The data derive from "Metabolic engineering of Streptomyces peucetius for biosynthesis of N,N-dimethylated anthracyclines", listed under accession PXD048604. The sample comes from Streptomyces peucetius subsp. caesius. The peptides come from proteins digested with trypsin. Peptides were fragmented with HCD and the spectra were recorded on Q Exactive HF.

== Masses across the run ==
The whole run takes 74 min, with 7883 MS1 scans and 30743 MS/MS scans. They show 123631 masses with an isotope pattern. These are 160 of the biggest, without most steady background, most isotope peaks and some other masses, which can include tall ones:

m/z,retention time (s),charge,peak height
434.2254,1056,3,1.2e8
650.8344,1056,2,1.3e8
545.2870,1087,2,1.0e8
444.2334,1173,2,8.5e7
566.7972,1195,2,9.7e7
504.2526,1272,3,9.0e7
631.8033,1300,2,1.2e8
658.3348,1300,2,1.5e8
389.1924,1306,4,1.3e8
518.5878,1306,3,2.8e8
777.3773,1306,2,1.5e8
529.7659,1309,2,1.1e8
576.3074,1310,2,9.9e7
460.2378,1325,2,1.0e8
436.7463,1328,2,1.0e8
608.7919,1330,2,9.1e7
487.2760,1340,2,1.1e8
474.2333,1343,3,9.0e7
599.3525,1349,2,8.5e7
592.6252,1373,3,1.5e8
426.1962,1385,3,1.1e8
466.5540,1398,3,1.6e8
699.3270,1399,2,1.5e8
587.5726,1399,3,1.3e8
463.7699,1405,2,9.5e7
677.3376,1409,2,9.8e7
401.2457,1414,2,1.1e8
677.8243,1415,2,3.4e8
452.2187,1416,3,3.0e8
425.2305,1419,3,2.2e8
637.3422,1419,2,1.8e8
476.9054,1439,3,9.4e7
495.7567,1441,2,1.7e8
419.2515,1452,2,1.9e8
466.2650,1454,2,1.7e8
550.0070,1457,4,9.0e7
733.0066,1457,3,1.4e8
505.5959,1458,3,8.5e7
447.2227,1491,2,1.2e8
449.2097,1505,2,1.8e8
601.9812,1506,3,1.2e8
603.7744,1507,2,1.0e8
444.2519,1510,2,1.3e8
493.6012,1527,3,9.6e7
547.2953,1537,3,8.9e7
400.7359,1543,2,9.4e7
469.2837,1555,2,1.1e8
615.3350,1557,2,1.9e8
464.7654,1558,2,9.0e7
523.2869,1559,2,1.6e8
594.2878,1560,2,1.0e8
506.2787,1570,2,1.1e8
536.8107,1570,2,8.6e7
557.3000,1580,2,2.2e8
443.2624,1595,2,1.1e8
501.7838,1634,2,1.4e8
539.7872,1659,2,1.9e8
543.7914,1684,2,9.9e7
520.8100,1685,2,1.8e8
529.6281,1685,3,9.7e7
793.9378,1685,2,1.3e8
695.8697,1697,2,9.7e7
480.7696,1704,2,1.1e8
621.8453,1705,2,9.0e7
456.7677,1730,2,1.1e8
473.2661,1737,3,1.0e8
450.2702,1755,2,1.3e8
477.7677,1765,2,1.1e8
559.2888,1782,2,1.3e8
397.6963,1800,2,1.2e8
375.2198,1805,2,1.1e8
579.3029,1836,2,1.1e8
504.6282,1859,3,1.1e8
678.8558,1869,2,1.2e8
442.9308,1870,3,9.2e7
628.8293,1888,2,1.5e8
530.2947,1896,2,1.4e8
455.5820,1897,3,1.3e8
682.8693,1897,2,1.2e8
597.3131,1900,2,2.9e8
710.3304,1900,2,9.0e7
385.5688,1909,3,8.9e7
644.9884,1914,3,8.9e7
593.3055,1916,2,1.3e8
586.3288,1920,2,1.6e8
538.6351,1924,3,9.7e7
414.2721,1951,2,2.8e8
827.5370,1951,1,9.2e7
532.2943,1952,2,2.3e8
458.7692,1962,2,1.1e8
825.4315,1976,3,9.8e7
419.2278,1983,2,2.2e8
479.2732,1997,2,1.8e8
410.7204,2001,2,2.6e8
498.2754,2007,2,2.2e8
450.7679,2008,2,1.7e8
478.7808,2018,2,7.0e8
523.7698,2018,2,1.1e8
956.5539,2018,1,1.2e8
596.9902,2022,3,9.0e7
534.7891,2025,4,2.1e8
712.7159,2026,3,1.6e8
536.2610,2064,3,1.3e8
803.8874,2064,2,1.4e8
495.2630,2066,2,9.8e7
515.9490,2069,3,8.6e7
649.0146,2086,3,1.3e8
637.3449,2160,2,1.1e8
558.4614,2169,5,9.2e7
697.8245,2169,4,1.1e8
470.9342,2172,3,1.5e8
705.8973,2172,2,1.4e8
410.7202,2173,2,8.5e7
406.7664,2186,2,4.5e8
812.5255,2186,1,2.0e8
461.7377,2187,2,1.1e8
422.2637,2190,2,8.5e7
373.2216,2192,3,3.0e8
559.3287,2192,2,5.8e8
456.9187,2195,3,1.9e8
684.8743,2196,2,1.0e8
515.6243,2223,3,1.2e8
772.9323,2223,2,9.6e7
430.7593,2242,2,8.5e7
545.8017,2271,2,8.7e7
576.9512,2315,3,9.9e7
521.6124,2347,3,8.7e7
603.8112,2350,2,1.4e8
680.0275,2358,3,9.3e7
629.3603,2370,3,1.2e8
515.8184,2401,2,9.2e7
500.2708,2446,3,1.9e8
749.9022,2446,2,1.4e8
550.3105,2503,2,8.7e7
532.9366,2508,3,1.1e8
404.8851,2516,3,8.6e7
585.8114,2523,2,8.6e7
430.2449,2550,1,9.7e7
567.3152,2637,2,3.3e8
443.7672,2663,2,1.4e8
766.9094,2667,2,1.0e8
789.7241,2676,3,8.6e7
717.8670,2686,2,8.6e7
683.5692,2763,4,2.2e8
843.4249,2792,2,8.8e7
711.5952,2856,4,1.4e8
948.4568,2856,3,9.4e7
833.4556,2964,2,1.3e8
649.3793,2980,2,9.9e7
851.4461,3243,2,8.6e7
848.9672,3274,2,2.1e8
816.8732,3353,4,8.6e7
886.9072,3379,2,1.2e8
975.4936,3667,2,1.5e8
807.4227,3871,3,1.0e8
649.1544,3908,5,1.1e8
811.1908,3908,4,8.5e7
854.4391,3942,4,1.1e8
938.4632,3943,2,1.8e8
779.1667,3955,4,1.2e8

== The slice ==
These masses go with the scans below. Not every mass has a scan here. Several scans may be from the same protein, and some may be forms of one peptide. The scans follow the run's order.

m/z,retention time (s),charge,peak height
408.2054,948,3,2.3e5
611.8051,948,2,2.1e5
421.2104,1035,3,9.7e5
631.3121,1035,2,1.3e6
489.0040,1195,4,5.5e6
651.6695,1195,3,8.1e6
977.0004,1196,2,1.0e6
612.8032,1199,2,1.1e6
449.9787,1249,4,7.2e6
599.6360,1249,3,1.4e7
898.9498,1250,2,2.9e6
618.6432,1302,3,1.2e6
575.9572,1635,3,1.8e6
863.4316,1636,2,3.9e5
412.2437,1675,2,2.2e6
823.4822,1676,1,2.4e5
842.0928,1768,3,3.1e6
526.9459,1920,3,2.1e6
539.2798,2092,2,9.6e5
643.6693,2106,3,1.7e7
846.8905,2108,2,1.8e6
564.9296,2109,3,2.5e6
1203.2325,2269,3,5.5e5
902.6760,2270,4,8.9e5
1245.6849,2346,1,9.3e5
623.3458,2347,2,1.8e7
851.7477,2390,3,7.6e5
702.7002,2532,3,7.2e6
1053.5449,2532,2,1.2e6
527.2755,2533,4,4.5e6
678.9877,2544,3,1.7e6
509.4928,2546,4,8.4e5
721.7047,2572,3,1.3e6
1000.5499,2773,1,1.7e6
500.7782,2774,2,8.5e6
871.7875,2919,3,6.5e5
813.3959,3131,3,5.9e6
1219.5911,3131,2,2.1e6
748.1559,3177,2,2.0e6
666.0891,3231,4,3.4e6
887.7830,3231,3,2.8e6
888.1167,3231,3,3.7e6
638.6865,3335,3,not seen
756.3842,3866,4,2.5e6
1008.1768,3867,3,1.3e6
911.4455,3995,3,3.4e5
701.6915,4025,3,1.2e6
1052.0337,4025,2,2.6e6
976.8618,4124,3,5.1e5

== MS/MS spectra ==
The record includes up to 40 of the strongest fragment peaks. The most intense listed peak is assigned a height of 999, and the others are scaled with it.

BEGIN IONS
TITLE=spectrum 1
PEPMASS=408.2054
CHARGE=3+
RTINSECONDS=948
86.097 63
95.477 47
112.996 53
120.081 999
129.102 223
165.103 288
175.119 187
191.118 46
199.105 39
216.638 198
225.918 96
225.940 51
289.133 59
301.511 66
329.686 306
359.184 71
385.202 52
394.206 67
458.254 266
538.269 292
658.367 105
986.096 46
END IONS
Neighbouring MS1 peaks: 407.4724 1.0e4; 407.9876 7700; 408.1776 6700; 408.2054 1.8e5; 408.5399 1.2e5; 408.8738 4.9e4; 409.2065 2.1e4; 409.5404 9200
Peak annotations: 175.119 (y1), 216.638 (y3(2+)), 658.367 (y5), 329.686 (y5(2+)), 394.206 (y6(2+)), 458.254 (y7(2+)), 538.269 (y8(2+)), 359.184 (y8(3+)), 385.202 (y6-H2O(2+)), 289.133 (internal C(cam)K), 120.081 (imm(F))
Interpretation: FC(cam)KEPETRR (prob. 0.99)

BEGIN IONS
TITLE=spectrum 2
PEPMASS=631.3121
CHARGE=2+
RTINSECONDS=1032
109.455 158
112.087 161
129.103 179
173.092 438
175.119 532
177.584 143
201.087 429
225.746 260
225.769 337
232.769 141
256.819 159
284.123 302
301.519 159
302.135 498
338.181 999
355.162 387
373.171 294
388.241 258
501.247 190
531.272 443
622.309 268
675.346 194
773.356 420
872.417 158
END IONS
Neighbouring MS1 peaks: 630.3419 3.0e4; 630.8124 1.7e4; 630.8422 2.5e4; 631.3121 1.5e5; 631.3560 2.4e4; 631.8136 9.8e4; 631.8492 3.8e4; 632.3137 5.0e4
Peak annotations: 175.119 (y1), 388.241 (y3), 675.346 (y6), 338.181 (y6(2+)), 531.272 (y10(2+)), 201.087 (b2), 302.135 (b3), 373.171 (b4), 773.356 (y7-NH3), 872.417 (y8-NH3), 284.123 (b3-H2O), 355.162 (b4-H2O), 173.092 (a2), 622.309 (prec-H2O(2+)), 112.087 (imm(R-NH3))
Interpretation: AETAVDSAEGRR (prob. 0.99)

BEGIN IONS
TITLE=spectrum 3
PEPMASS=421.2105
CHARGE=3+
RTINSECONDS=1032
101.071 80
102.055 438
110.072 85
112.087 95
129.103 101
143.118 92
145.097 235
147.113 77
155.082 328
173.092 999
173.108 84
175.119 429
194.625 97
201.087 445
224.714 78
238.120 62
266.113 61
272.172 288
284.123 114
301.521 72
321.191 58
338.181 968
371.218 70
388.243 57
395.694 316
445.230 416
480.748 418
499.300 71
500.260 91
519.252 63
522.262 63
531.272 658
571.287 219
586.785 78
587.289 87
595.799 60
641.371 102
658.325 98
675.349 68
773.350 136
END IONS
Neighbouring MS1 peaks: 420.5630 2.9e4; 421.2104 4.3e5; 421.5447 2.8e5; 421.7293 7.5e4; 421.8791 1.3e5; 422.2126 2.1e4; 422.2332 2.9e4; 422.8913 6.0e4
Same neutral mass as scan 2, in a different charge state and at about the same time. The peaks in common include scan 2's b2, y1, y3, y6, y6(2+) and y10(2+).
Peak annotations: 175.119 (y1), 388.243 (y3), 194.625 (y3(2+)), 675.349 (y6), 338.181 (y6(2+)), 395.694 (y7(2+)), 445.230 (y8(2+)), 480.748 (y9(2+)), 531.272 (y10(2+)), 595.799 (y11(2+)), 201.087 (b2), 371.218 (y3-NH3), 500.260 (y4-NH3), 658.325 (y6-NH3), 773.350 (y7-NH3), 522.262 (y10-H2O(2+)), 586.785 (y11-H2O(2+)), 284.123 (b3-H2O), 173.092 (a2), 102.055 (imm(E)), 112.087 (imm(R-NH3)), 587.289 (y11-H2O(2+) isotope)
Interpretation: AETAVDSAEGRR (prob. 0.99)

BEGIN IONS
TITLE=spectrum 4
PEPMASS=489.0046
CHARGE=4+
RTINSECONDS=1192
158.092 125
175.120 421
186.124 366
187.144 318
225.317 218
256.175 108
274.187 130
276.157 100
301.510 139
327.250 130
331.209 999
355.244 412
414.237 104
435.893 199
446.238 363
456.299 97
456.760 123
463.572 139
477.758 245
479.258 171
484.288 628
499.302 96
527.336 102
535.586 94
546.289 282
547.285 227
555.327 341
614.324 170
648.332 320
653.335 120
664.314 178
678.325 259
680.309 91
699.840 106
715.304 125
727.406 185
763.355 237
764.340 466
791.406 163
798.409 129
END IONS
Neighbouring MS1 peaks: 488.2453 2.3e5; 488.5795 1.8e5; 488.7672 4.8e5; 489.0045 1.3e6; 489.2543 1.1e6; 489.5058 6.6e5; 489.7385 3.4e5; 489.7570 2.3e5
Peak annotations: 175.120 (y1), 274.187 (y2), 331.209 (y3), 446.238 (y4), 547.285 (y5), 648.332 (y6), 763.355 (y7), 664.314 (y12(2+)), 699.840 (y13(2+)), 256.175 (b2), 355.244 (b3), 484.288 (b4), 555.327 (b5), 798.409 (b8), 477.758 (b9(2+)), 546.289 (b10(2+)), 653.335 (b12(2+)), 435.893 (b12(3+)), 158.092 (y1-NH3), 327.250 (a3)
Interpretation: RVVEAAGDRHVDTTDGVR (prob. 0.99)

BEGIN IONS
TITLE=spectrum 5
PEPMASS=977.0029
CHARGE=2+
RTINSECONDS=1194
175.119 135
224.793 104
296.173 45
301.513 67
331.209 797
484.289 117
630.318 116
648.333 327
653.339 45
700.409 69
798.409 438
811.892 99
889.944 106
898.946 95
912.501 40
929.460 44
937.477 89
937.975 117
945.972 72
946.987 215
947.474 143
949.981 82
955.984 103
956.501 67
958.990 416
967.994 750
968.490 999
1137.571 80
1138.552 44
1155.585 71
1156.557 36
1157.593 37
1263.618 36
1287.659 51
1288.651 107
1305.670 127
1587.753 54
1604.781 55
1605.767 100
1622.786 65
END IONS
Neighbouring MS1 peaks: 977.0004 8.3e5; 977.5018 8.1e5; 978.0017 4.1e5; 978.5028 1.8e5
The same neutral mass as scan 4, at another charge and at about the same time. Shared peaks include that scan's b4, b8, b12(2+), y1, y3 and y6.
Peak annotations: 175.119 (y1), 331.209 (y3), 648.333 (y6), 1155.585 (y10), 898.946 (y17(2+)), 484.289 (b4), 798.409 (b8), 1305.670 (b12), 653.339 (b12(2+)), 1622.786 (b15), 811.892 (b15(2+)), 889.944 (b17(2+)), 630.318 (y6-H2O), 1137.571 (y10-H2O), 1138.552 (y10-NH3), 937.477 (b9-NH3), 1287.659 (b12-H2O), 1288.651 (b12-NH3), 1604.781 (b15-H2O), 1605.767 (b15-NH3), 967.994 (prec-H2O(2+)), 968.490 (prec-NH3(2+))
Interpretation: RVVEAAGDRHVDTTDGVR (prob. 0.90)

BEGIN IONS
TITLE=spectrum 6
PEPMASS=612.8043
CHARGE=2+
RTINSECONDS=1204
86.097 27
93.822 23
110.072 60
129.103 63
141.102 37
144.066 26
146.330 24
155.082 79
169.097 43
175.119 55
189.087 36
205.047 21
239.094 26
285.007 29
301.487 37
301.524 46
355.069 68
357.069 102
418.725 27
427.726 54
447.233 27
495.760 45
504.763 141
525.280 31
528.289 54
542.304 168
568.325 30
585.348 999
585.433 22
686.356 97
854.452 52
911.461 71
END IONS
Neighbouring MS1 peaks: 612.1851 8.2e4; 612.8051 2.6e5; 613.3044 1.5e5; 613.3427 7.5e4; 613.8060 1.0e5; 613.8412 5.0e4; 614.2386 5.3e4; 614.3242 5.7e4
Peak annotations: 175.119 (y1), 528.289 (y6), 686.356 (y8), 854.452 (y10), 427.726 (y10(2+)), 911.461 (y11), 504.763 (y12(2+)), 418.725 (y10-H2O(2+)), 447.233 (y11-H2O(2+)), 495.760 (y12-H2O(2+)), 189.087 (a2)
Interpretation: DTPGPAGTGGPAAR (prob. 0.90)

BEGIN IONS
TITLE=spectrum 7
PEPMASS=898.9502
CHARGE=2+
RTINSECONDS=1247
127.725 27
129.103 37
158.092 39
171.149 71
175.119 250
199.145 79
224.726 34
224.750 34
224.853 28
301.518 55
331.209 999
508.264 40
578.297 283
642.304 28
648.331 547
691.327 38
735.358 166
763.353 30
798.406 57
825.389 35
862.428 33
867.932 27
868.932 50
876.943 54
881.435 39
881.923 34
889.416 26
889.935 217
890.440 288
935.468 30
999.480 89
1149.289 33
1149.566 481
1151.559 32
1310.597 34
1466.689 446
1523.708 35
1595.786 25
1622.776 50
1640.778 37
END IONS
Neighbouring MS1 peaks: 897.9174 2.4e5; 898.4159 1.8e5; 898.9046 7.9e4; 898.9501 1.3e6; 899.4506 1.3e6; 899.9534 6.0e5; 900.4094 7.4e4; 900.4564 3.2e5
Against scan 4, this peptide measures about 156.10 Da lighter. The peaks in common include scan 4's y1, y3, y6 and y7. Moved by the same mass: scan 4's b3 to 199.145 (b2 here), b8 to 642.304 (b7 here).
Peak annotations: 175.119 (y1), 331.209 (y3), 648.331 (y6), 763.353 (y7), 862.428 (y8), 999.480 (y9), 578.297 (y10(2+)), 735.358 (y14(2+)), 199.145 (b2), 642.304 (b7), 798.406 (b8), 935.468 (b9), 1149.566 (b11), 1466.689 (b14), 1523.708 (b15), 1622.776 (b16), 158.092 (y1-NH3), 1310.597 (y12-NH3), 691.327 (y13-NH3(2+)), 171.149 (a2), 889.935 (prec-H2O(2+)), 890.440 (prec-NH3(2+)), 508.264 (internal DRHV)
Interpretation: VVEAAGDRHVDTTDGVR (prob. 0.99)

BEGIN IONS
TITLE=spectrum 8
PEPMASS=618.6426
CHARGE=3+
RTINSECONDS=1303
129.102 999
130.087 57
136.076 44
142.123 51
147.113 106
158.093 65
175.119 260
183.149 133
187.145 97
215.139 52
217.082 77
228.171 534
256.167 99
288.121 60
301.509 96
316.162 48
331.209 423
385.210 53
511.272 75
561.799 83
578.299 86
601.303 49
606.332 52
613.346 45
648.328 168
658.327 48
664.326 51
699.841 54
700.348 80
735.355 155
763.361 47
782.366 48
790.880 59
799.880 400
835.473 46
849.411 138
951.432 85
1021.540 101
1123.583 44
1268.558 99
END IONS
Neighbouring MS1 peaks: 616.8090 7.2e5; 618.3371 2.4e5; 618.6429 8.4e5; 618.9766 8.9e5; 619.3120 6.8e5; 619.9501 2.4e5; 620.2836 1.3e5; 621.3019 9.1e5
Compared with scan 7, the neutral mass is about 57.02 Da heavier. Recurring here: scan 7's y1, y3, y6, y7, y10(2+) and y14(2+). Moved by the same mass: scan 7's b2 to 256.167.
Peak annotations: 175.119 (y1), 331.209 (y3), 648.328 (y6), 763.361 (y7), 578.299 (y10(2+)), 664.326 (y12(2+)), 699.841 (y13(2+)), 735.355 (y14(2+)), 799.880 (y15(2+)), 849.411 (y16(2+)), 256.167 (b2), 385.210 (b3), 790.880 (b15(2+)), 158.093 (y1-NH3), 316.162 (y6-NH3(2+)), 782.366 (b15-NH3(2+)), 129.102 (a1), 228.171 (a2), 217.082 (internal DT), 700.348 (y13(2+) isotope)
Interpretation: (cam)-VVEAAGDRHVDTTDGVR (prob. 0.85)

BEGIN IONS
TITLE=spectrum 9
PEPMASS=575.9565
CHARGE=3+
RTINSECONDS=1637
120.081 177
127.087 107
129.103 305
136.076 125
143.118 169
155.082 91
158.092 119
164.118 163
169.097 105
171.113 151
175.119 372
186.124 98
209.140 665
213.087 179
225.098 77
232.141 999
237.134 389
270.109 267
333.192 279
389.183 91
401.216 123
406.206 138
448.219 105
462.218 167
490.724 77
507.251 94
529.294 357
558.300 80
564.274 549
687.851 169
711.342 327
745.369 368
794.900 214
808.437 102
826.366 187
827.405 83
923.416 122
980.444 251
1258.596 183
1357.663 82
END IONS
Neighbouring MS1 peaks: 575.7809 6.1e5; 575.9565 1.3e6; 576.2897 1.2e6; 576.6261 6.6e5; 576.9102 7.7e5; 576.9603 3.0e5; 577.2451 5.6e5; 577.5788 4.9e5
Peak annotations: 175.119 (y1), 232.141 (y2), 529.294 (y10(2+)), 687.851 (y13(2+)), 745.369 (y14(2+)), 794.900 (y15(2+)), 237.134 (b2), 158.092 (y1-NH3), 1357.663 (y13-NH3), 209.140 (a2)
Interpretation: HVDTTDGVRVVEADGR (prob. 0.90)

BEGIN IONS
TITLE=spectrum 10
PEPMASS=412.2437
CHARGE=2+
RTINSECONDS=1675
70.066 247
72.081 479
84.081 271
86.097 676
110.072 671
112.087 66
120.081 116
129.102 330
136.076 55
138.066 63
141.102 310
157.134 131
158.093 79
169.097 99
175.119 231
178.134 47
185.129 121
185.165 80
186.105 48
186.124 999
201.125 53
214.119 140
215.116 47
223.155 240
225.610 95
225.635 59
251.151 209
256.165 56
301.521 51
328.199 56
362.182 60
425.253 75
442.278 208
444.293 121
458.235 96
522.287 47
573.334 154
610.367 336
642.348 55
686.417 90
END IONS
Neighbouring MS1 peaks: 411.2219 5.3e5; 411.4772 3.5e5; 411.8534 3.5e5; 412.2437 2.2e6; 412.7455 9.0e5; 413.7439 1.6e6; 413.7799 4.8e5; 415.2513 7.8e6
Peak annotations: 175.119 (y1), 444.293 (y4), 573.334 (y5), 686.417 (y6), 251.151 (b2), 158.093 (y1-NH3), 215.116 (y2-NH3), 328.199 (y3-NH3), 362.182 (b3-H2O), 223.155 (a2), 72.081 (imm(V)), 86.097 (imm(L/I)), 110.072 (imm(H)), 112.087 (imm(R-NH3))
Interpretation: HLEVLGR (prob. 0.85)

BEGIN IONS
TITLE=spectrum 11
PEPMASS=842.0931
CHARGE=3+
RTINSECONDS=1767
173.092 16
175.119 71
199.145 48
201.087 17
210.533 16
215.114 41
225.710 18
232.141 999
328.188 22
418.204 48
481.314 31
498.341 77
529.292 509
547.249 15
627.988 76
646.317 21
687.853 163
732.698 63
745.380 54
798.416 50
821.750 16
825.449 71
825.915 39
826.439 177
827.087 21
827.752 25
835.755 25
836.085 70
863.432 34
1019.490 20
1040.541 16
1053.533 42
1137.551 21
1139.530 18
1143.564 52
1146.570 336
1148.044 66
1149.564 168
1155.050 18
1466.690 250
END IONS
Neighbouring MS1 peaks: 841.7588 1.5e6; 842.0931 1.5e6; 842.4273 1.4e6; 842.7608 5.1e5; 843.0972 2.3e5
Peak annotations: 175.119 (y1), 232.141 (y2), 418.204 (y4), 547.249 (y5), 646.317 (y6), 745.380 (y7), 529.292 (y10(2+)), 687.853 (y13(2+)), 863.432 (y16(2+)), 732.698 (y21(3+)), 199.145 (b2), 328.188 (b3), 798.416 (b8), 1149.564 (b11), 1466.690 (b14), 1053.533 (b20(2+)), 1146.570 (b22(2+)), 215.114 (y2-NH3), 1040.541 (y10-NH3), 1137.551 (b22-H2O(2+)), 835.755 (prec-H2O(3+)), 836.085 (prec-NH3(3+)), 173.092 (internal EA-CO), 201.087 (internal EA)
Interpretation: VVEAAGDRHVDTTDGVRVVEADGR at M+1 (prob. 0.90)

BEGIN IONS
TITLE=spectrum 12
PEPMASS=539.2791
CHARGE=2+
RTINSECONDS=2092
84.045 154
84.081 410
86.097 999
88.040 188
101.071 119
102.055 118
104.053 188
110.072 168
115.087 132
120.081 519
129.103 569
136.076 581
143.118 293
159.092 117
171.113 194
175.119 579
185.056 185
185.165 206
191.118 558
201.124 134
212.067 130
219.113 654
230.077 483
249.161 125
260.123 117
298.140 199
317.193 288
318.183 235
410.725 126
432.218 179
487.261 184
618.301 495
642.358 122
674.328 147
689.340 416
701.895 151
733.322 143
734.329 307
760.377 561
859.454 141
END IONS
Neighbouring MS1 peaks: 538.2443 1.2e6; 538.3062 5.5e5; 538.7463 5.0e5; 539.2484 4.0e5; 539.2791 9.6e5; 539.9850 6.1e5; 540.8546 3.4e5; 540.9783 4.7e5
Peak annotations: 260.123 (y3), 487.261 (y5), 618.301 (y6), 689.340 (y7), 760.377 (y8), 859.454 (y9), 219.113 (b2), 318.183 (b3), 88.040 (y1-H2O), 191.118 (a2), 104.053 (imm(M)), 120.081 (imm(F))
Interpretation: AFVAAMARPGS (prob. 0.99)

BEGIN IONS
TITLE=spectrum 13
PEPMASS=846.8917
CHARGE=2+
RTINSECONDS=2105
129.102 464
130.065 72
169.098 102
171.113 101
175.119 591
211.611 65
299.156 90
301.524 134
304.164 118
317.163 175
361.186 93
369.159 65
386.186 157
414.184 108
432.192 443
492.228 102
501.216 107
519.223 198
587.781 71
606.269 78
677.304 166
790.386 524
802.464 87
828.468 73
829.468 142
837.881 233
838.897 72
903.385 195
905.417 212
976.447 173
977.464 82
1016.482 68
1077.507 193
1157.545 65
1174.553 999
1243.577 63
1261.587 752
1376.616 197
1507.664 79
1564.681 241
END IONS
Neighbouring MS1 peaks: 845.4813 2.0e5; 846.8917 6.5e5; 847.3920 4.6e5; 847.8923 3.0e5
Peak annotations: 175.119 (y1), 304.164 (y2), 361.186 (y3), 492.228 (y4), 606.269 (y5), 677.304 (y6), 790.386 (y7), 905.417 (y8), 976.447 (y9), 1077.507 (y10), 1174.553 (y11), 587.781 (y11(2+)), 1261.587 (y12), 1376.616 (y13), 1507.664 (y14), 1564.681 (y15), 317.163 (b3), 432.192 (b4), 519.223 (b5), 903.385 (b9), 1016.482 (b10), 1157.545 (y11-NH3), 1243.577 (y12-H2O), 169.098 (b2-NH3), 299.156 (b3-H2O), 414.184 (b4-H2O), 501.216 (b5-H2O), 837.881 (prec-H2O(2+))
Interpretation: KGMDSPTADIANMGER (prob. 0.99)

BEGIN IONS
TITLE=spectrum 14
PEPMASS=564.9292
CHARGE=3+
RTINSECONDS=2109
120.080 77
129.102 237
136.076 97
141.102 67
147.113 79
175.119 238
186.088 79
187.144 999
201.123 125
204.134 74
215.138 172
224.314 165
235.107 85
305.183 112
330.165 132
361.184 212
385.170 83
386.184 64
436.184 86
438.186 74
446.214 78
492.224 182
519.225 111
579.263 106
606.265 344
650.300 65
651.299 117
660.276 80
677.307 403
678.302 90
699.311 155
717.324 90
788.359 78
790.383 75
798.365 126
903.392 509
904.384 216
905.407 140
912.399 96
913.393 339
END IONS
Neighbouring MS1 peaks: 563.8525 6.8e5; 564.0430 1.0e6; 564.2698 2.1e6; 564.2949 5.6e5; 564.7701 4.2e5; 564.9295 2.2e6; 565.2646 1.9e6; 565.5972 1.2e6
Same neutral mass as scan 13, at another charge and at about the same time. Shared peaks include that scan's b9, y1, y3, y4, y5, y6, y7 and y8.
Peak annotations: 175.119 (y1), 361.184 (y3), 492.224 (y4), 606.265 (y5), 677.307 (y6), 790.383 (y7), 905.407 (y8), 519.225 (b5), 717.324 (b7), 788.359 (b8), 903.392 (b9), 660.276 (y6-NH3), 579.263 (y11-NH3(2+)), 699.311 (b7-H2O), 186.088 (internal AN), 385.170 (internal PTAD)
Interpretation: KGMDSPTADIANMGER (prob. 0.99)

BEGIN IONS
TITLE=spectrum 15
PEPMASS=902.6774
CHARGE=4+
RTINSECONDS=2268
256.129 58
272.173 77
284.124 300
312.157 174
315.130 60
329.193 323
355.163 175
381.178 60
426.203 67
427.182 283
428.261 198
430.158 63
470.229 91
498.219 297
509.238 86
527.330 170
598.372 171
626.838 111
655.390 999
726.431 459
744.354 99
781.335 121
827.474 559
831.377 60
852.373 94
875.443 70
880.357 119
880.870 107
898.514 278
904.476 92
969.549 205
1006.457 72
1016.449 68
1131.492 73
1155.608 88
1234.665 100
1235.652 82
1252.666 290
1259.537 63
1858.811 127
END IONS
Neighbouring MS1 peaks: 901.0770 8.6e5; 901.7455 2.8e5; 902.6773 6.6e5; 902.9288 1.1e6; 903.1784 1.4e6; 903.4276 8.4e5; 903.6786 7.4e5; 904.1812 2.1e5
Peak annotations: 272.173 (y2), 329.193 (y3), 428.261 (y4), 527.330 (y5), 598.372 (y6), 655.390 (y7), 726.431 (y8), 827.474 (y9), 898.514 (y10), 969.549 (y11), 1155.608 (y13), 1252.666 (y14), 626.838 (y14(2+)), 875.443 (y19(2+)), 744.354 (b8), 831.377 (b9), 1131.492 (b12), 1259.537 (b13), 1858.811 (b19), 1234.665 (y14-H2O), 1235.652 (y14-NH3), 284.124 (internal DAP), 312.157 (internal PVD), 315.130 (internal DQA), 355.163 (internal APGE), 427.182 (internal PVDD), 430.158 (internal DQAD), 498.219 (internal PVDDA)
Interpretation: AAAESKGESGQDQADEQGVPVDDAPGEAATAGAVVGPR (prob. 0.99)

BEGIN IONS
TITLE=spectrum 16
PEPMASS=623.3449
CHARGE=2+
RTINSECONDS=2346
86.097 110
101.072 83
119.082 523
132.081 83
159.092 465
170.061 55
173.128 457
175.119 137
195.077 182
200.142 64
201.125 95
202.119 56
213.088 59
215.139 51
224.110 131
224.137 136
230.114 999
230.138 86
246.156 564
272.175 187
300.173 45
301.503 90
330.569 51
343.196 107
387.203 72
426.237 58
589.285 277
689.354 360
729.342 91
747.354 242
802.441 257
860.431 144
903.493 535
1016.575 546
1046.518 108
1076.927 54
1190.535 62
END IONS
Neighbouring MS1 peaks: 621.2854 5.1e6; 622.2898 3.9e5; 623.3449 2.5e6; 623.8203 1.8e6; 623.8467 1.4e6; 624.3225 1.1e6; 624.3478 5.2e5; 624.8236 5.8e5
Peak annotations: 175.119 (y1), 246.156 (y2), 689.354 (y6), 802.441 (y7), 903.493 (y8), 1016.575 (y9), 230.114 (b2), 343.196 (b3), 213.088 (b2-NH3), 426.237 (b4-H2O), 202.119 (a2), 215.139 (internal LT), 86.097 (imm(L/I)), 101.072 (imm(Q))
Interpretation: TQLTLSQIDAR (prob. 0.99)
Looks chimeric with: TVWLGTPDTEK, 2+, precursor 623.82. Ions: 201.125 (b2), 387.203 (b3), 589.285 (y5), 747.354 (y7), 860.431 (y8), 1046.518 (y9)

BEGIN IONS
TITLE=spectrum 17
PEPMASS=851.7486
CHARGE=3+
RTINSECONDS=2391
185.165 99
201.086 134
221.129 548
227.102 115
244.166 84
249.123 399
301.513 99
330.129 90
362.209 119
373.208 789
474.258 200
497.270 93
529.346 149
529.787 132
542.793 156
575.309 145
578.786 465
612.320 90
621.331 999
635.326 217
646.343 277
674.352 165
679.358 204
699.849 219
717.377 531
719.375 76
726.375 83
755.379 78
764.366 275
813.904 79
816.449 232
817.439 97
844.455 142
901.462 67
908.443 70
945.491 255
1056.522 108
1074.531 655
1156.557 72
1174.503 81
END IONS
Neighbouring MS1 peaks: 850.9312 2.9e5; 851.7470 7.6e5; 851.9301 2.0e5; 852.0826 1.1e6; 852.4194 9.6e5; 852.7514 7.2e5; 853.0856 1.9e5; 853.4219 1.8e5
Peak annotations: none made
Interpretation: unknown

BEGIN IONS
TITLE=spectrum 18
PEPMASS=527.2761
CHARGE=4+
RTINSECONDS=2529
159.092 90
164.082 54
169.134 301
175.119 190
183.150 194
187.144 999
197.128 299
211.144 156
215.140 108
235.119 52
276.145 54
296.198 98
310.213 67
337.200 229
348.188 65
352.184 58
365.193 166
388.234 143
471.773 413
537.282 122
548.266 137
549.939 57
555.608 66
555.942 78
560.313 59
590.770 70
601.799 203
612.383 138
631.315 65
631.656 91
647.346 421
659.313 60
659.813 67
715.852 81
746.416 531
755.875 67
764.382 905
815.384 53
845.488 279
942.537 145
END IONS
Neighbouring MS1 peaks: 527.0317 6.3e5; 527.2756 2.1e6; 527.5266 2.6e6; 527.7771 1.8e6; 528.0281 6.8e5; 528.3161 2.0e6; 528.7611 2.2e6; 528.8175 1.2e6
Peak annotations: 175.119 (y1), 352.184 (y5(2+)), 537.282 (y9(2+)), 601.799 (y10(2+)), 659.313 (y11(2+)), 715.852 (y12(2+)), 764.382 (y13(2+)), 555.608 (y14(3+)), 631.315 (y17(3+)), 215.140 (b2), 815.384 (y6-NH3), 755.875 (y13-NH3(2+)), 197.128 (b2-H2O), 187.144 (a2), 183.150 (internal PI-CO), 211.144 (internal PI), 235.119 (internal HP), 365.193 (internal AGVH), 159.092 (imm(W)), 555.942 (y14(3+) isotope), 659.813 (y11(2+) isotope)
Interpretation: TIAGVHPIDEGAIEWEGRR (prob. 0.99)

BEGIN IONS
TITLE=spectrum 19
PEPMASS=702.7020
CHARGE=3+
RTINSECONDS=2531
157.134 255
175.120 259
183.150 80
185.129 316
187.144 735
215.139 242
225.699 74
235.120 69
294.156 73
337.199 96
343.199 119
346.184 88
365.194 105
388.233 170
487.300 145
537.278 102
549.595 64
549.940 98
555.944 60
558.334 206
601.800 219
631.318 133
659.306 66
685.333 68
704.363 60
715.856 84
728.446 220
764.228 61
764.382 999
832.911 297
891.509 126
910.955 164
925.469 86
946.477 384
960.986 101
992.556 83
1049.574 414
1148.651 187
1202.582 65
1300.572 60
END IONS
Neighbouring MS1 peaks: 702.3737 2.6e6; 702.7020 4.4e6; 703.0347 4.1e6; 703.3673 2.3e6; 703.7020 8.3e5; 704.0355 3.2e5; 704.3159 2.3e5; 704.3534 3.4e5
The same neutral mass as scan 18, at another charge and at about the same time. Recurring here: that scan's b2, y1, y9(2+), y10(2+), y12(2+), y13(2+) and y17(3+).
Peak annotations: 175.120 (y1), 537.278 (y9(2+)), 1202.582 (y10), 601.800 (y10(2+)), 715.856 (y12(2+)), 764.382 (y13(2+)), 832.911 (y14(2+)), 910.955 (y16(2+)), 946.477 (y17(2+)), 631.318 (y17(3+)), 215.139 (b2), 343.199 (b4), 187.144 (a2), 157.134 (internal IA-CO), 185.129 (internal IA), 235.120 (internal HP), 294.156 (internal GVH), 365.194 (internal AGVH)
Interpretation: TIAGVHPIDEGAIEWEGRR (prob. 0.90)

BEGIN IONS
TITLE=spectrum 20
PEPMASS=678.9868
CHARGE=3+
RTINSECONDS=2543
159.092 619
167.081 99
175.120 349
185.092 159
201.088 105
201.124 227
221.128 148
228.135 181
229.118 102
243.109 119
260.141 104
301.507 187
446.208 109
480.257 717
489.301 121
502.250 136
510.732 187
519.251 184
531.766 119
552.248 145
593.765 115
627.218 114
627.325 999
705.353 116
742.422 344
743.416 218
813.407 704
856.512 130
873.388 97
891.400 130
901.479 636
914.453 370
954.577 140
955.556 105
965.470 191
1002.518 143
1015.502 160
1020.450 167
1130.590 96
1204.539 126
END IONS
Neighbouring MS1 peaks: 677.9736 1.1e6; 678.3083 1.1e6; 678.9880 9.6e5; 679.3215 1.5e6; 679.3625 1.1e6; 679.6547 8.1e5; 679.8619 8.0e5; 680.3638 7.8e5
Peak annotations: 175.120 (y1), 480.257 (y4), 627.325 (y5), 813.407 (y6), 914.453 (y7), 1015.502 (y8), 228.135 (b3), 502.250 (b5), 891.400 (b10), 446.208 (b10(2+)), 1020.450 (b11), 510.732 (b11(2+)), 873.388 (b10-H2O), 552.248 (b12-H2O(2+)), 1204.539 (b13-H2O), 159.092 (imm(W))
Interpretation: AGVHHGTSSGETTWFGFTR (prob. 0.99)

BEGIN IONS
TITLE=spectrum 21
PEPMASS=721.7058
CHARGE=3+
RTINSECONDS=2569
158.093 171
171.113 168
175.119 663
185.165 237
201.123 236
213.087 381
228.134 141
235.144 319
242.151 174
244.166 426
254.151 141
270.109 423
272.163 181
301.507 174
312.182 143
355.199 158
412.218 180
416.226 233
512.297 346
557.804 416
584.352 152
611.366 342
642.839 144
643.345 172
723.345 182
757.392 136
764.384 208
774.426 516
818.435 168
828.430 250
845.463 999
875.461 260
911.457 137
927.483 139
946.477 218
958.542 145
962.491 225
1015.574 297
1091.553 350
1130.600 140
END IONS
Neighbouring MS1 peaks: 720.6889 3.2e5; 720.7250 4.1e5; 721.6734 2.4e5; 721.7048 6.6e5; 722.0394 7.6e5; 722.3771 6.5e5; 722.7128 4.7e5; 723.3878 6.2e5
Peak annotations: 175.119 (y1), 764.384 (y13(2+)), 946.477 (y17(2+)), 272.163 (b2), 158.093 (y1-NH3), 927.483 (y7-H2O), 254.151 (b2-H2O), 244.166 (a2), 228.134 (internal AGV), 242.151 (internal IAG)
Interpretation: (cam)-TIAGVHPIDEGAIEWEGRR (prob. 0.35)

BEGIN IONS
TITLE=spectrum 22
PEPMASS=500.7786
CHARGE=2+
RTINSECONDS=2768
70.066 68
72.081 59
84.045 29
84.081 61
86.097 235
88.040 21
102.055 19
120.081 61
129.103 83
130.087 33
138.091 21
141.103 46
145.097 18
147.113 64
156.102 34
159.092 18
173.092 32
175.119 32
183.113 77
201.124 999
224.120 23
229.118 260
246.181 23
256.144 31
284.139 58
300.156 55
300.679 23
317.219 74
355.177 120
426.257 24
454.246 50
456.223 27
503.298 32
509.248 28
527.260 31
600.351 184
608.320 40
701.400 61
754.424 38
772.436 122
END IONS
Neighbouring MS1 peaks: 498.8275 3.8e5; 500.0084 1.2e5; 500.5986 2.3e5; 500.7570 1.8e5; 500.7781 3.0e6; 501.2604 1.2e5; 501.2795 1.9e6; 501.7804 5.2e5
Peak annotations: 147.113 (y1), 246.181 (y2), 317.219 (y3), 503.298 (y4), 600.351 (y5), 300.679 (y5(2+)), 701.400 (y6), 772.436 (y7), 229.118 (b2), 300.156 (b3), 129.103 (y1-H2O), 130.087 (y1-NH3), 754.424 (y7-H2O), 88.040 (a1), 201.124 (a2), 145.097 (internal AT-CO), 173.092 (internal AT), 256.144 (internal PW-CO), 284.139 (internal PW), 355.177 (internal PWA), 454.246 (internal PWAV), 456.223 (internal ATPW), 70.066 (imm(P)), 72.081 (imm(V)), 84.081 (imm(K-NH3)), 86.097 (imm(L/I)), 159.092 (imm(W))
Interpretation: DLATPWAVK (prob. 0.99)

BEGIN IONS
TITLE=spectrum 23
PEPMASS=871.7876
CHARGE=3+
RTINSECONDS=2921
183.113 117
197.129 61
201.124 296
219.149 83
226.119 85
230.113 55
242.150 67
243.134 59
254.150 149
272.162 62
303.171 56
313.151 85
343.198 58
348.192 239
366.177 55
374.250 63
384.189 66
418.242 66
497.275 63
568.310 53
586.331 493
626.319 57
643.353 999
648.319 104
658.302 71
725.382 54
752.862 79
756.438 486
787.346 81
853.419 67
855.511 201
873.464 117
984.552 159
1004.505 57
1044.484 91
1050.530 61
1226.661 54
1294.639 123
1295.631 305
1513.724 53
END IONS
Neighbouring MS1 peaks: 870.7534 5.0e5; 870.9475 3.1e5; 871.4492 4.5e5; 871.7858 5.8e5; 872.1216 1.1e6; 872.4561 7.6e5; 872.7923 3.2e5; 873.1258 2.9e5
Peak annotations: 418.242 (y4), 586.331 (y6), 643.353 (y7), 756.438 (y8), 855.511 (y9), 984.552 (y10), 201.124 (b2), 272.162 (b3), 343.198 (b4), 183.113 (b2-H2O), 254.150 (b3-H2O), 497.275 (b6-H2O), 568.310 (b7-H2O), 226.119 (internal GPA), 230.113 (internal SAA), 243.134 (internal EL), 313.151 (internal PAGS)
Interpretation: LSAATAAETGVKDGDELEVLGPAGSVR (prob. 0.90)

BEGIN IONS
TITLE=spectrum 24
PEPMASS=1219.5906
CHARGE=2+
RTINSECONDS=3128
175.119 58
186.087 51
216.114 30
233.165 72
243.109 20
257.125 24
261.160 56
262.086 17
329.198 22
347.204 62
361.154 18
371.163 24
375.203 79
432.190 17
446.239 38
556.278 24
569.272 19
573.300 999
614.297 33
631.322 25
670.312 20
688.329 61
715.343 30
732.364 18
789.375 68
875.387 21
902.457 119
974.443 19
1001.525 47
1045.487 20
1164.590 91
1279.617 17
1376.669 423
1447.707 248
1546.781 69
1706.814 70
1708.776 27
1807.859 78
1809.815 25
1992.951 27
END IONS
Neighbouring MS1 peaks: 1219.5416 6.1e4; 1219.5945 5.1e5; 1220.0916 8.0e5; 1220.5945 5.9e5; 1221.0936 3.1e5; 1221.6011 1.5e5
Peak annotations: 175.119 (y1), 347.204 (y3), 573.300 (y5), 688.329 (y6), 789.375 (y7), 902.457 (y8), 1001.525 (y9), 1164.590 (y10), 1279.617 (y11), 1376.669 (y12), 1447.707 (y13), 1546.781 (y14), 1706.814 (y15), 1807.859 (y16), 1992.951 (y18), 261.160 (b2), 375.203 (b3), 446.239 (b4), 631.322 (b6), 732.364 (b7), 556.278 (y5-NH3), 670.312 (y6-H2O), 614.297 (b6-NH3), 715.343 (b7-NH3), 974.443 (b9-NH3), 1045.487 (b10-NH3), 233.165 (a2), 186.087 (internal NA), 243.109 (internal NAG), 257.125 (internal AGQ), 262.086 (internal TC(cam)), 361.154 (internal TC(cam)V), 432.190 (internal TC(cam)VA)
Interpretation: FLNAGQTC(cam)VAPDYVLTDPETAR (prob. 0.99)

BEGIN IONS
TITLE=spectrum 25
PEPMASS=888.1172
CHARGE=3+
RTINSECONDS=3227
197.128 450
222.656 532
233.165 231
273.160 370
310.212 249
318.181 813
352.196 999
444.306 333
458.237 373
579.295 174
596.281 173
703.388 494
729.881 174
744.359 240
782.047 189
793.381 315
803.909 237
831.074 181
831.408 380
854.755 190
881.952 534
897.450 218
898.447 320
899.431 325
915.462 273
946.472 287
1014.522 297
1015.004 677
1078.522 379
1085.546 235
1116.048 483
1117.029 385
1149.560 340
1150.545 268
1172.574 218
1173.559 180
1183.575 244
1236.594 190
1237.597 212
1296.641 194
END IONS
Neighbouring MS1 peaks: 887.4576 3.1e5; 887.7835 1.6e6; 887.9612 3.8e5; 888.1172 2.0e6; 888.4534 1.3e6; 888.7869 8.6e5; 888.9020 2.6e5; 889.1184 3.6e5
Peak annotations: 444.306 (y3), 222.656 (y3(2+)), 703.388 (y6), 352.196 (y6(2+)), 915.462 (y8), 458.237 (y8(2+)), 803.909 (y15(2+)), 881.952 (y17(2+)), 946.472 (y18(2+)), 1015.004 (y19(2+)), 1116.048 (y21(2+)), 1172.574 (y22(2+)), 831.074 (y23(3+)), 854.755 (y24(3+)), 318.181 (b3), 899.431 (b8), 1183.575 (b12), 1296.641 (b13), 897.450 (y8-H2O), 898.447 (y8-NH3), 1237.597 (y23-NH3(2+)), 831.408 (y23(3+) isotope)
Interpretation: VAFLSDHEGVGALYSSLPDGSDLRR at M+1 (prob. 0.90)

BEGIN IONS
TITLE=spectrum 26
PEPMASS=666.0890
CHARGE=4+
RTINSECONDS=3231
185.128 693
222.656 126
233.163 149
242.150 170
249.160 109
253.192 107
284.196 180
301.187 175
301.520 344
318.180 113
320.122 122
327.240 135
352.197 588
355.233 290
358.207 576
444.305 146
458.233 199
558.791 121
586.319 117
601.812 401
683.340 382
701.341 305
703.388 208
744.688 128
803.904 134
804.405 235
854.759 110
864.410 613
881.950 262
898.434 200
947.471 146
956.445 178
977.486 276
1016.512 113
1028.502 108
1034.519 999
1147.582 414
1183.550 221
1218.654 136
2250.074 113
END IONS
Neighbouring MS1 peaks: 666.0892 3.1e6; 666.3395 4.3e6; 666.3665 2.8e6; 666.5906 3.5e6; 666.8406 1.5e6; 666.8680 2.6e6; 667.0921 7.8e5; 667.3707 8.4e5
Peak annotations: 444.305 (y3), 222.656 (y3(2+)), 703.388 (y6), 352.197 (y6(2+)), 458.233 (y8(2+)), 601.812 (y11(2+)), 683.340 (y12(2+)), 803.904 (y15(2+)), 881.950 (y17(2+)), 854.759 (y24(3+)), 318.180 (b3), 956.445 (b9), 898.434 (y8-NH3), 242.150 (internal GAL), 804.405 (y15(2+) isotope)
Interpretation: VAFLSDHEGVGALYSSLPDGSDLRR (prob. 0.90)

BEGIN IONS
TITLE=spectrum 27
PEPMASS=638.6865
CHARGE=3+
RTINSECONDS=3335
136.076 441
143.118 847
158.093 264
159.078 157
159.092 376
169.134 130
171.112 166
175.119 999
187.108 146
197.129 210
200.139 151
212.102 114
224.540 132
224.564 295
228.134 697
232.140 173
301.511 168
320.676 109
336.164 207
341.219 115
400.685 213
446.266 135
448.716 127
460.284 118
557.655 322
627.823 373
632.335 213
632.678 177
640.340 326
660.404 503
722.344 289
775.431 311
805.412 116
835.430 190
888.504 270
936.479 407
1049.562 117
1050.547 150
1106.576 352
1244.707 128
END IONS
Peak annotations: 175.119 (y1), 460.284 (y4), 660.404 (y6), 775.431 (y7), 888.504 (y8), 557.655 (y14(3+)), 336.164 (b5(2+)), 400.685 (b6(2+)), 627.823 (b10(2+)), 158.093 (y1-NH3), 448.716 (b7-NH3(2+)), 805.412 (b14-NH3(2+)), 632.678 (prec-H2O(3+))
Interpretation: QDRRDELLLDSITALR (prob. 0.90)

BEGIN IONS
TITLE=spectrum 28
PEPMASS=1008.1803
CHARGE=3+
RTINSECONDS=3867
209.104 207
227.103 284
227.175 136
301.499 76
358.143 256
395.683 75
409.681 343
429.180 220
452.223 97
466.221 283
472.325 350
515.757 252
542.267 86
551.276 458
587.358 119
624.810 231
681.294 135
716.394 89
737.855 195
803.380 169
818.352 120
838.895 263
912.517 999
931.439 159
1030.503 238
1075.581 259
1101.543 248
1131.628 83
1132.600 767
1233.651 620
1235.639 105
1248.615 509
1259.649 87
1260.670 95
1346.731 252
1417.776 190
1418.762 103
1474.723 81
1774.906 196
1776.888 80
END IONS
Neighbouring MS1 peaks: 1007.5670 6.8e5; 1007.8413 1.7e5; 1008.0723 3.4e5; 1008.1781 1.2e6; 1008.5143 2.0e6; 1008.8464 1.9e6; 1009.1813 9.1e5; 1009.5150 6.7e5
Peak annotations: 472.325 (y4), 587.358 (y5), 716.394 (y6), 912.517 (y8), 1075.581 (y9), 1132.600 (y10), 1233.651 (y11), 1346.731 (y12), 1417.776 (y13), 1774.906 (y16), 1235.639 (y23(2+)), 681.294 (b7), 818.352 (b8), 409.681 (b8(2+)), 931.439 (b9), 466.221 (b9(2+)), 1030.503 (b10), 515.757 (b10(2+)), 1101.543 (b11), 551.276 (b11(2+)), 1248.615 (b12), 624.810 (b12(2+)), 1474.723 (b14), 737.855 (b14(2+)), 803.380 (b15(2+)), 838.895 (b16(2+)), 542.267 (b11-H2O(2+)), 209.104 (internal AH), 227.103 (internal PE), 358.143 (internal PEM), 429.180 (internal PEMA)
Interpretation: HSAEQGAHLVAFPEMALTGYPVEDLALR (prob. 0.98)

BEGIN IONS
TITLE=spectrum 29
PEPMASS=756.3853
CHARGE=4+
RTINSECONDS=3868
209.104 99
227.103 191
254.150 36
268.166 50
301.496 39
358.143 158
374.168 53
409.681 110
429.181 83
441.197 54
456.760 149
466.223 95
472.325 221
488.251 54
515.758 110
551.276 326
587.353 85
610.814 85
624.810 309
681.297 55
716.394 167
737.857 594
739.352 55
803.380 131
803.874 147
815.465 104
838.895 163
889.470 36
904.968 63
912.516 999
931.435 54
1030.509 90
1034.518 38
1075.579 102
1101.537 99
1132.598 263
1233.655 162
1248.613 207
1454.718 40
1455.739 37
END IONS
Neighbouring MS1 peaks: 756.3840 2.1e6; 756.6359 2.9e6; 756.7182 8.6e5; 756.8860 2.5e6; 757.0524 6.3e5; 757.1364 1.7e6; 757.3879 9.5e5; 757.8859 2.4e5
The same neutral mass as scan 28, at another charge and at about the same time. Shared peaks include that scan's b16(2+), y4, y5, y6, y8, y9, y10 and y11.
Peak annotations: 472.325 (y4), 587.353 (y5), 716.394 (y6), 815.465 (y7), 912.516 (y8), 456.760 (y8(2+)), 1075.579 (y9), 1132.598 (y10), 1233.655 (y11), 681.297 (b7), 409.681 (b8(2+)), 931.435 (b9), 466.223 (b9(2+)), 1030.509 (b10), 515.758 (b10(2+)), 1101.537 (b11), 551.276 (b11(2+)), 1248.613 (b12), 624.810 (b12(2+)), 737.857 (b14(2+)), 803.380 (b15(2+)), 838.895 (b16(2+)), 209.104 (internal AH), 227.103 (internal PE), 358.143 (internal PEM), 374.168 (internal FPE), 429.181 (internal PEMA), 441.197 (internal PVED), 803.874 (b15(2+) isotope)
Interpretation: HSAEQGAHLVAFPEMALTGYPVEDLALR (prob. 0.99)

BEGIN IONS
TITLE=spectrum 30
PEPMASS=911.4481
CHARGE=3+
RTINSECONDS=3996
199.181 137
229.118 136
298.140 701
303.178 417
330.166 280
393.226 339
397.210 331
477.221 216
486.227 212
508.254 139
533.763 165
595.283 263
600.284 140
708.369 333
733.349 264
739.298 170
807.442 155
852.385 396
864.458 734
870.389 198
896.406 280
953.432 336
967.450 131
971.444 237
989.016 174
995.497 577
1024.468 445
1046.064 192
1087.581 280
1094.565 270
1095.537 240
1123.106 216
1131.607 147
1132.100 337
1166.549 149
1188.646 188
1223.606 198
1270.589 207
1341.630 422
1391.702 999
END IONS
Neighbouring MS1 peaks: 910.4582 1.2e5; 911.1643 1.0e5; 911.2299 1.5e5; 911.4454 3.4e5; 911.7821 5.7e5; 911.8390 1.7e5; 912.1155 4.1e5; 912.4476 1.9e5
Peak annotations: none made
Interpretation: not identified
Part of the spectrum fits: ILTDNGVRPSVLMGHSLGEITALVAAGAYSVEDGAR, 4+, precursor 910.73. Ions: 303.178 (y3), 733.349 (y7), 896.406 (y8), 967.450 (y9), 1024.468 (y10), 1166.549 (y12)

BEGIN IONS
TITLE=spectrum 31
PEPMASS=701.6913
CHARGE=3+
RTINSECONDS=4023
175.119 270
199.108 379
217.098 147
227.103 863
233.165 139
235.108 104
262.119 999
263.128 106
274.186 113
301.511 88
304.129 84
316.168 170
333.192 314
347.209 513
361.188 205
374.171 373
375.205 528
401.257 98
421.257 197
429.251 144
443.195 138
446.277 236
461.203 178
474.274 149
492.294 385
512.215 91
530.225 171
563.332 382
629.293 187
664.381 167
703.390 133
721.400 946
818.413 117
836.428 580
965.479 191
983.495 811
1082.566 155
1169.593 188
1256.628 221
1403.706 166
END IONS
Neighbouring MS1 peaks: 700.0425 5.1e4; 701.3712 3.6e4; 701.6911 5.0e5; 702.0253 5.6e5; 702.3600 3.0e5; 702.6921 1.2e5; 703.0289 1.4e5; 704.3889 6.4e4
Peak annotations: 175.119 (y1), 274.186 (y2), 421.257 (y3), 492.294 (y4), 563.332 (y5), 664.381 (y6), 721.400 (y7), 836.428 (y8), 983.495 (y9), 1082.566 (y10), 1169.593 (y11), 1256.628 (y12), 1403.706 (y13), 262.119 (b3), 375.205 (b4), 474.274 (b5), 703.390 (y7-H2O), 818.413 (y8-H2O), 965.479 (y9-H2O), 347.209 (a4), 446.277 (a5), 199.108 (internal PE-CO), 217.098 (internal FS-H2O), 227.103 (internal PE), 235.108 (internal FS), 374.171 (internal PEF), 461.203 (internal PEFS)
Interpretation: GGFIVPEFSSVFDGTAAFVR (prob. 0.99)

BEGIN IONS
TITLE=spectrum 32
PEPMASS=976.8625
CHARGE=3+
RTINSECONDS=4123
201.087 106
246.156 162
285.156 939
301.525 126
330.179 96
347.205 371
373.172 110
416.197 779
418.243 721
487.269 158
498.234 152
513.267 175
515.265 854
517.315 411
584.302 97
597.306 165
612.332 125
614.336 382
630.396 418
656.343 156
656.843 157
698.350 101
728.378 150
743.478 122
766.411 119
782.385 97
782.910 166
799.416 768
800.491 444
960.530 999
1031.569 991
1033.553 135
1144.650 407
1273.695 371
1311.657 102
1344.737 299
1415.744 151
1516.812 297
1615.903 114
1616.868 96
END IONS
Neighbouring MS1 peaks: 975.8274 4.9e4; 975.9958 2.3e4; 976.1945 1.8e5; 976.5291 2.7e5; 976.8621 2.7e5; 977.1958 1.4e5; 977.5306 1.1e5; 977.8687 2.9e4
Peak annotations: none made
Interpretation: no peptide assigned

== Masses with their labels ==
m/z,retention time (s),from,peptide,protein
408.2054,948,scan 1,FC(cam)KEPETRR,-
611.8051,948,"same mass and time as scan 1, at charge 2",FC(cam)KEPETRR,-
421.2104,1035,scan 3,AETAVDSAEGRR,-
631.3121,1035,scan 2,AETAVDSAEGRR,-
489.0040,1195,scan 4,RVVEAAGDRHVDTTDGVR,Mannose-1-phosphate guanyltransferase (A0ABY6IHB4)
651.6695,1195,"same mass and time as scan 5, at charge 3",RVVEAAGDRHVDTTDGVR,Mannose-1-phosphate guanyltransferase (A0ABY6IHB4)
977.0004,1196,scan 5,RVVEAAGDRHVDTTDGVR,Mannose-1-phosphate guanyltransferase (A0ABY6IHB4)
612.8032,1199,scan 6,DTPGPAGTGGPAAR,-
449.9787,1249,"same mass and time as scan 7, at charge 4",VVEAAGDRHVDTTDGVR,Mannose-1-phosphate guanyltransferase (A0ABY6IHB4)
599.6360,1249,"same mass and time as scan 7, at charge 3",VVEAAGDRHVDTTDGVR,Mannose-1-phosphate guanyltransferase (A0ABY6IHB4)
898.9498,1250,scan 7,VVEAAGDRHVDTTDGVR,Mannose-1-phosphate guanyltransferase (A0ABY6IHB4)
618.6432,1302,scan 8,(cam)-VVEAAGDRHVDTTDGVR,Mannose-1-phosphate guanyltransferase (A0ABY6IHB4)
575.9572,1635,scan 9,HVDTTDGVRVVEADGR,Mannose-1-phosphate guanyltransferase (A0ABY6IHB4)
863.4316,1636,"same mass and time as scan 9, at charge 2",HVDTTDGVRVVEADGR,Mannose-1-phosphate guanyltransferase (A0ABY6IHB4)
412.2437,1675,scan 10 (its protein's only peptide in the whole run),HLEVLGR,yvcK (rests on one peptide)
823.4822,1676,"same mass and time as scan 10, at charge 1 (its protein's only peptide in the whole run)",HLEVLGR,yvcK (rests on one peptide)
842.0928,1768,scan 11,VVEAAGDRHVDTTDGVRVVEADGR at M+1,Mannose-1-phosphate guanyltransferase (A0ABY6IHB4)
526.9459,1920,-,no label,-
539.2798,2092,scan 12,AFVAAMARPGS,Zinc metalloprotease (A0ABY6I651)
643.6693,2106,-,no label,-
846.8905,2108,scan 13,KGMDSPTADIANMGER,-
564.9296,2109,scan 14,KGMDSPTADIANMGER,-
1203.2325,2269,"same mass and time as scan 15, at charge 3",AAAESKGESGQDQADEQGVPVDDAPGEAATAGAVVGPR,-
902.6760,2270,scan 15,AAAESKGESGQDQADEQGVPVDDAPGEAATAGAVVGPR,-
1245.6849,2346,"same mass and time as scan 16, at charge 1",TQLTLSQIDAR,Mannose-1-phosphate guanyltransferase (A0ABY6IHB4)
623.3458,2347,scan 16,TQLTLSQIDAR,Mannose-1-phosphate guanyltransferase (A0ABY6IHB4)
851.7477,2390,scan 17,no label,-
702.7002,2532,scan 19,TIAGVHPIDEGAIEWEGRR,-
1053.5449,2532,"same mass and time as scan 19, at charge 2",TIAGVHPIDEGAIEWEGRR,-
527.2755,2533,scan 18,TIAGVHPIDEGAIEWEGRR,-
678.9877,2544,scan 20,AGVHHGTSSGETTWFGFTR,rfbD
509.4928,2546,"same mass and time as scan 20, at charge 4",AGVHHGTSSGETTWFGFTR,rfbD
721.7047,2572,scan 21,(cam)-TIAGVHPIDEGAIEWEGRR (only a guess),-
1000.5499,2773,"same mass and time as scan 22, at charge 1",DLATPWAVK,Mannose-1-phosphate guanyltransferase (A0ABY6IHB4)
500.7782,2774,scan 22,DLATPWAVK,Mannose-1-phosphate guanyltransferase (A0ABY6IHB4)
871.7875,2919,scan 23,LSAATAAETGVKDGDELEVLGPAGSVR,-
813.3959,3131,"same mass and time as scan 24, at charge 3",FLNAGQTC(cam)VAPDYVLTDPETAR,-
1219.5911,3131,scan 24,FLNAGQTC(cam)VAPDYVLTDPETAR,-
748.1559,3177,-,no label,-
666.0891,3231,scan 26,VAFLSDHEGVGALYSSLPDGSDLRR,-
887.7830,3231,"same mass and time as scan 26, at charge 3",VAFLSDHEGVGALYSSLPDGSDLRR,-
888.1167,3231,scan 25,VAFLSDHEGVGALYSSLPDGSDLRR at M+1,-
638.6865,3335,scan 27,QDRRDELLLDSITALR,-
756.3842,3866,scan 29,HSAEQGAHLVAFPEMALTGYPVEDLALR,-
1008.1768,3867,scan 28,HSAEQGAHLVAFPEMALTGYPVEDLALR,-
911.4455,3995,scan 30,no label,-
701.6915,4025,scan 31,GGFIVPEFSSVFDGTAAFVR,Mannose-1-phosphate guanyltransferase (A0ABY6IHB4)
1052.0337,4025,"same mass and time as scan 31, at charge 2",GGFIVPEFSSVFDGTAAFVR,Mannose-1-phosphate guanyltransferase (A0ABY6IHB4)
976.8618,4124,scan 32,no label,-

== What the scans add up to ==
- Scans 4, 5, 7, 8, 9, 11, 16, 22 and 31: 7 peptides of Mannose-1-phosphate guanyltransferase (OGH68_05600, A0ABY6IHB4). These scans cover residues 443-462, 470-480, 490-498 and 504-528 of its 569 residues.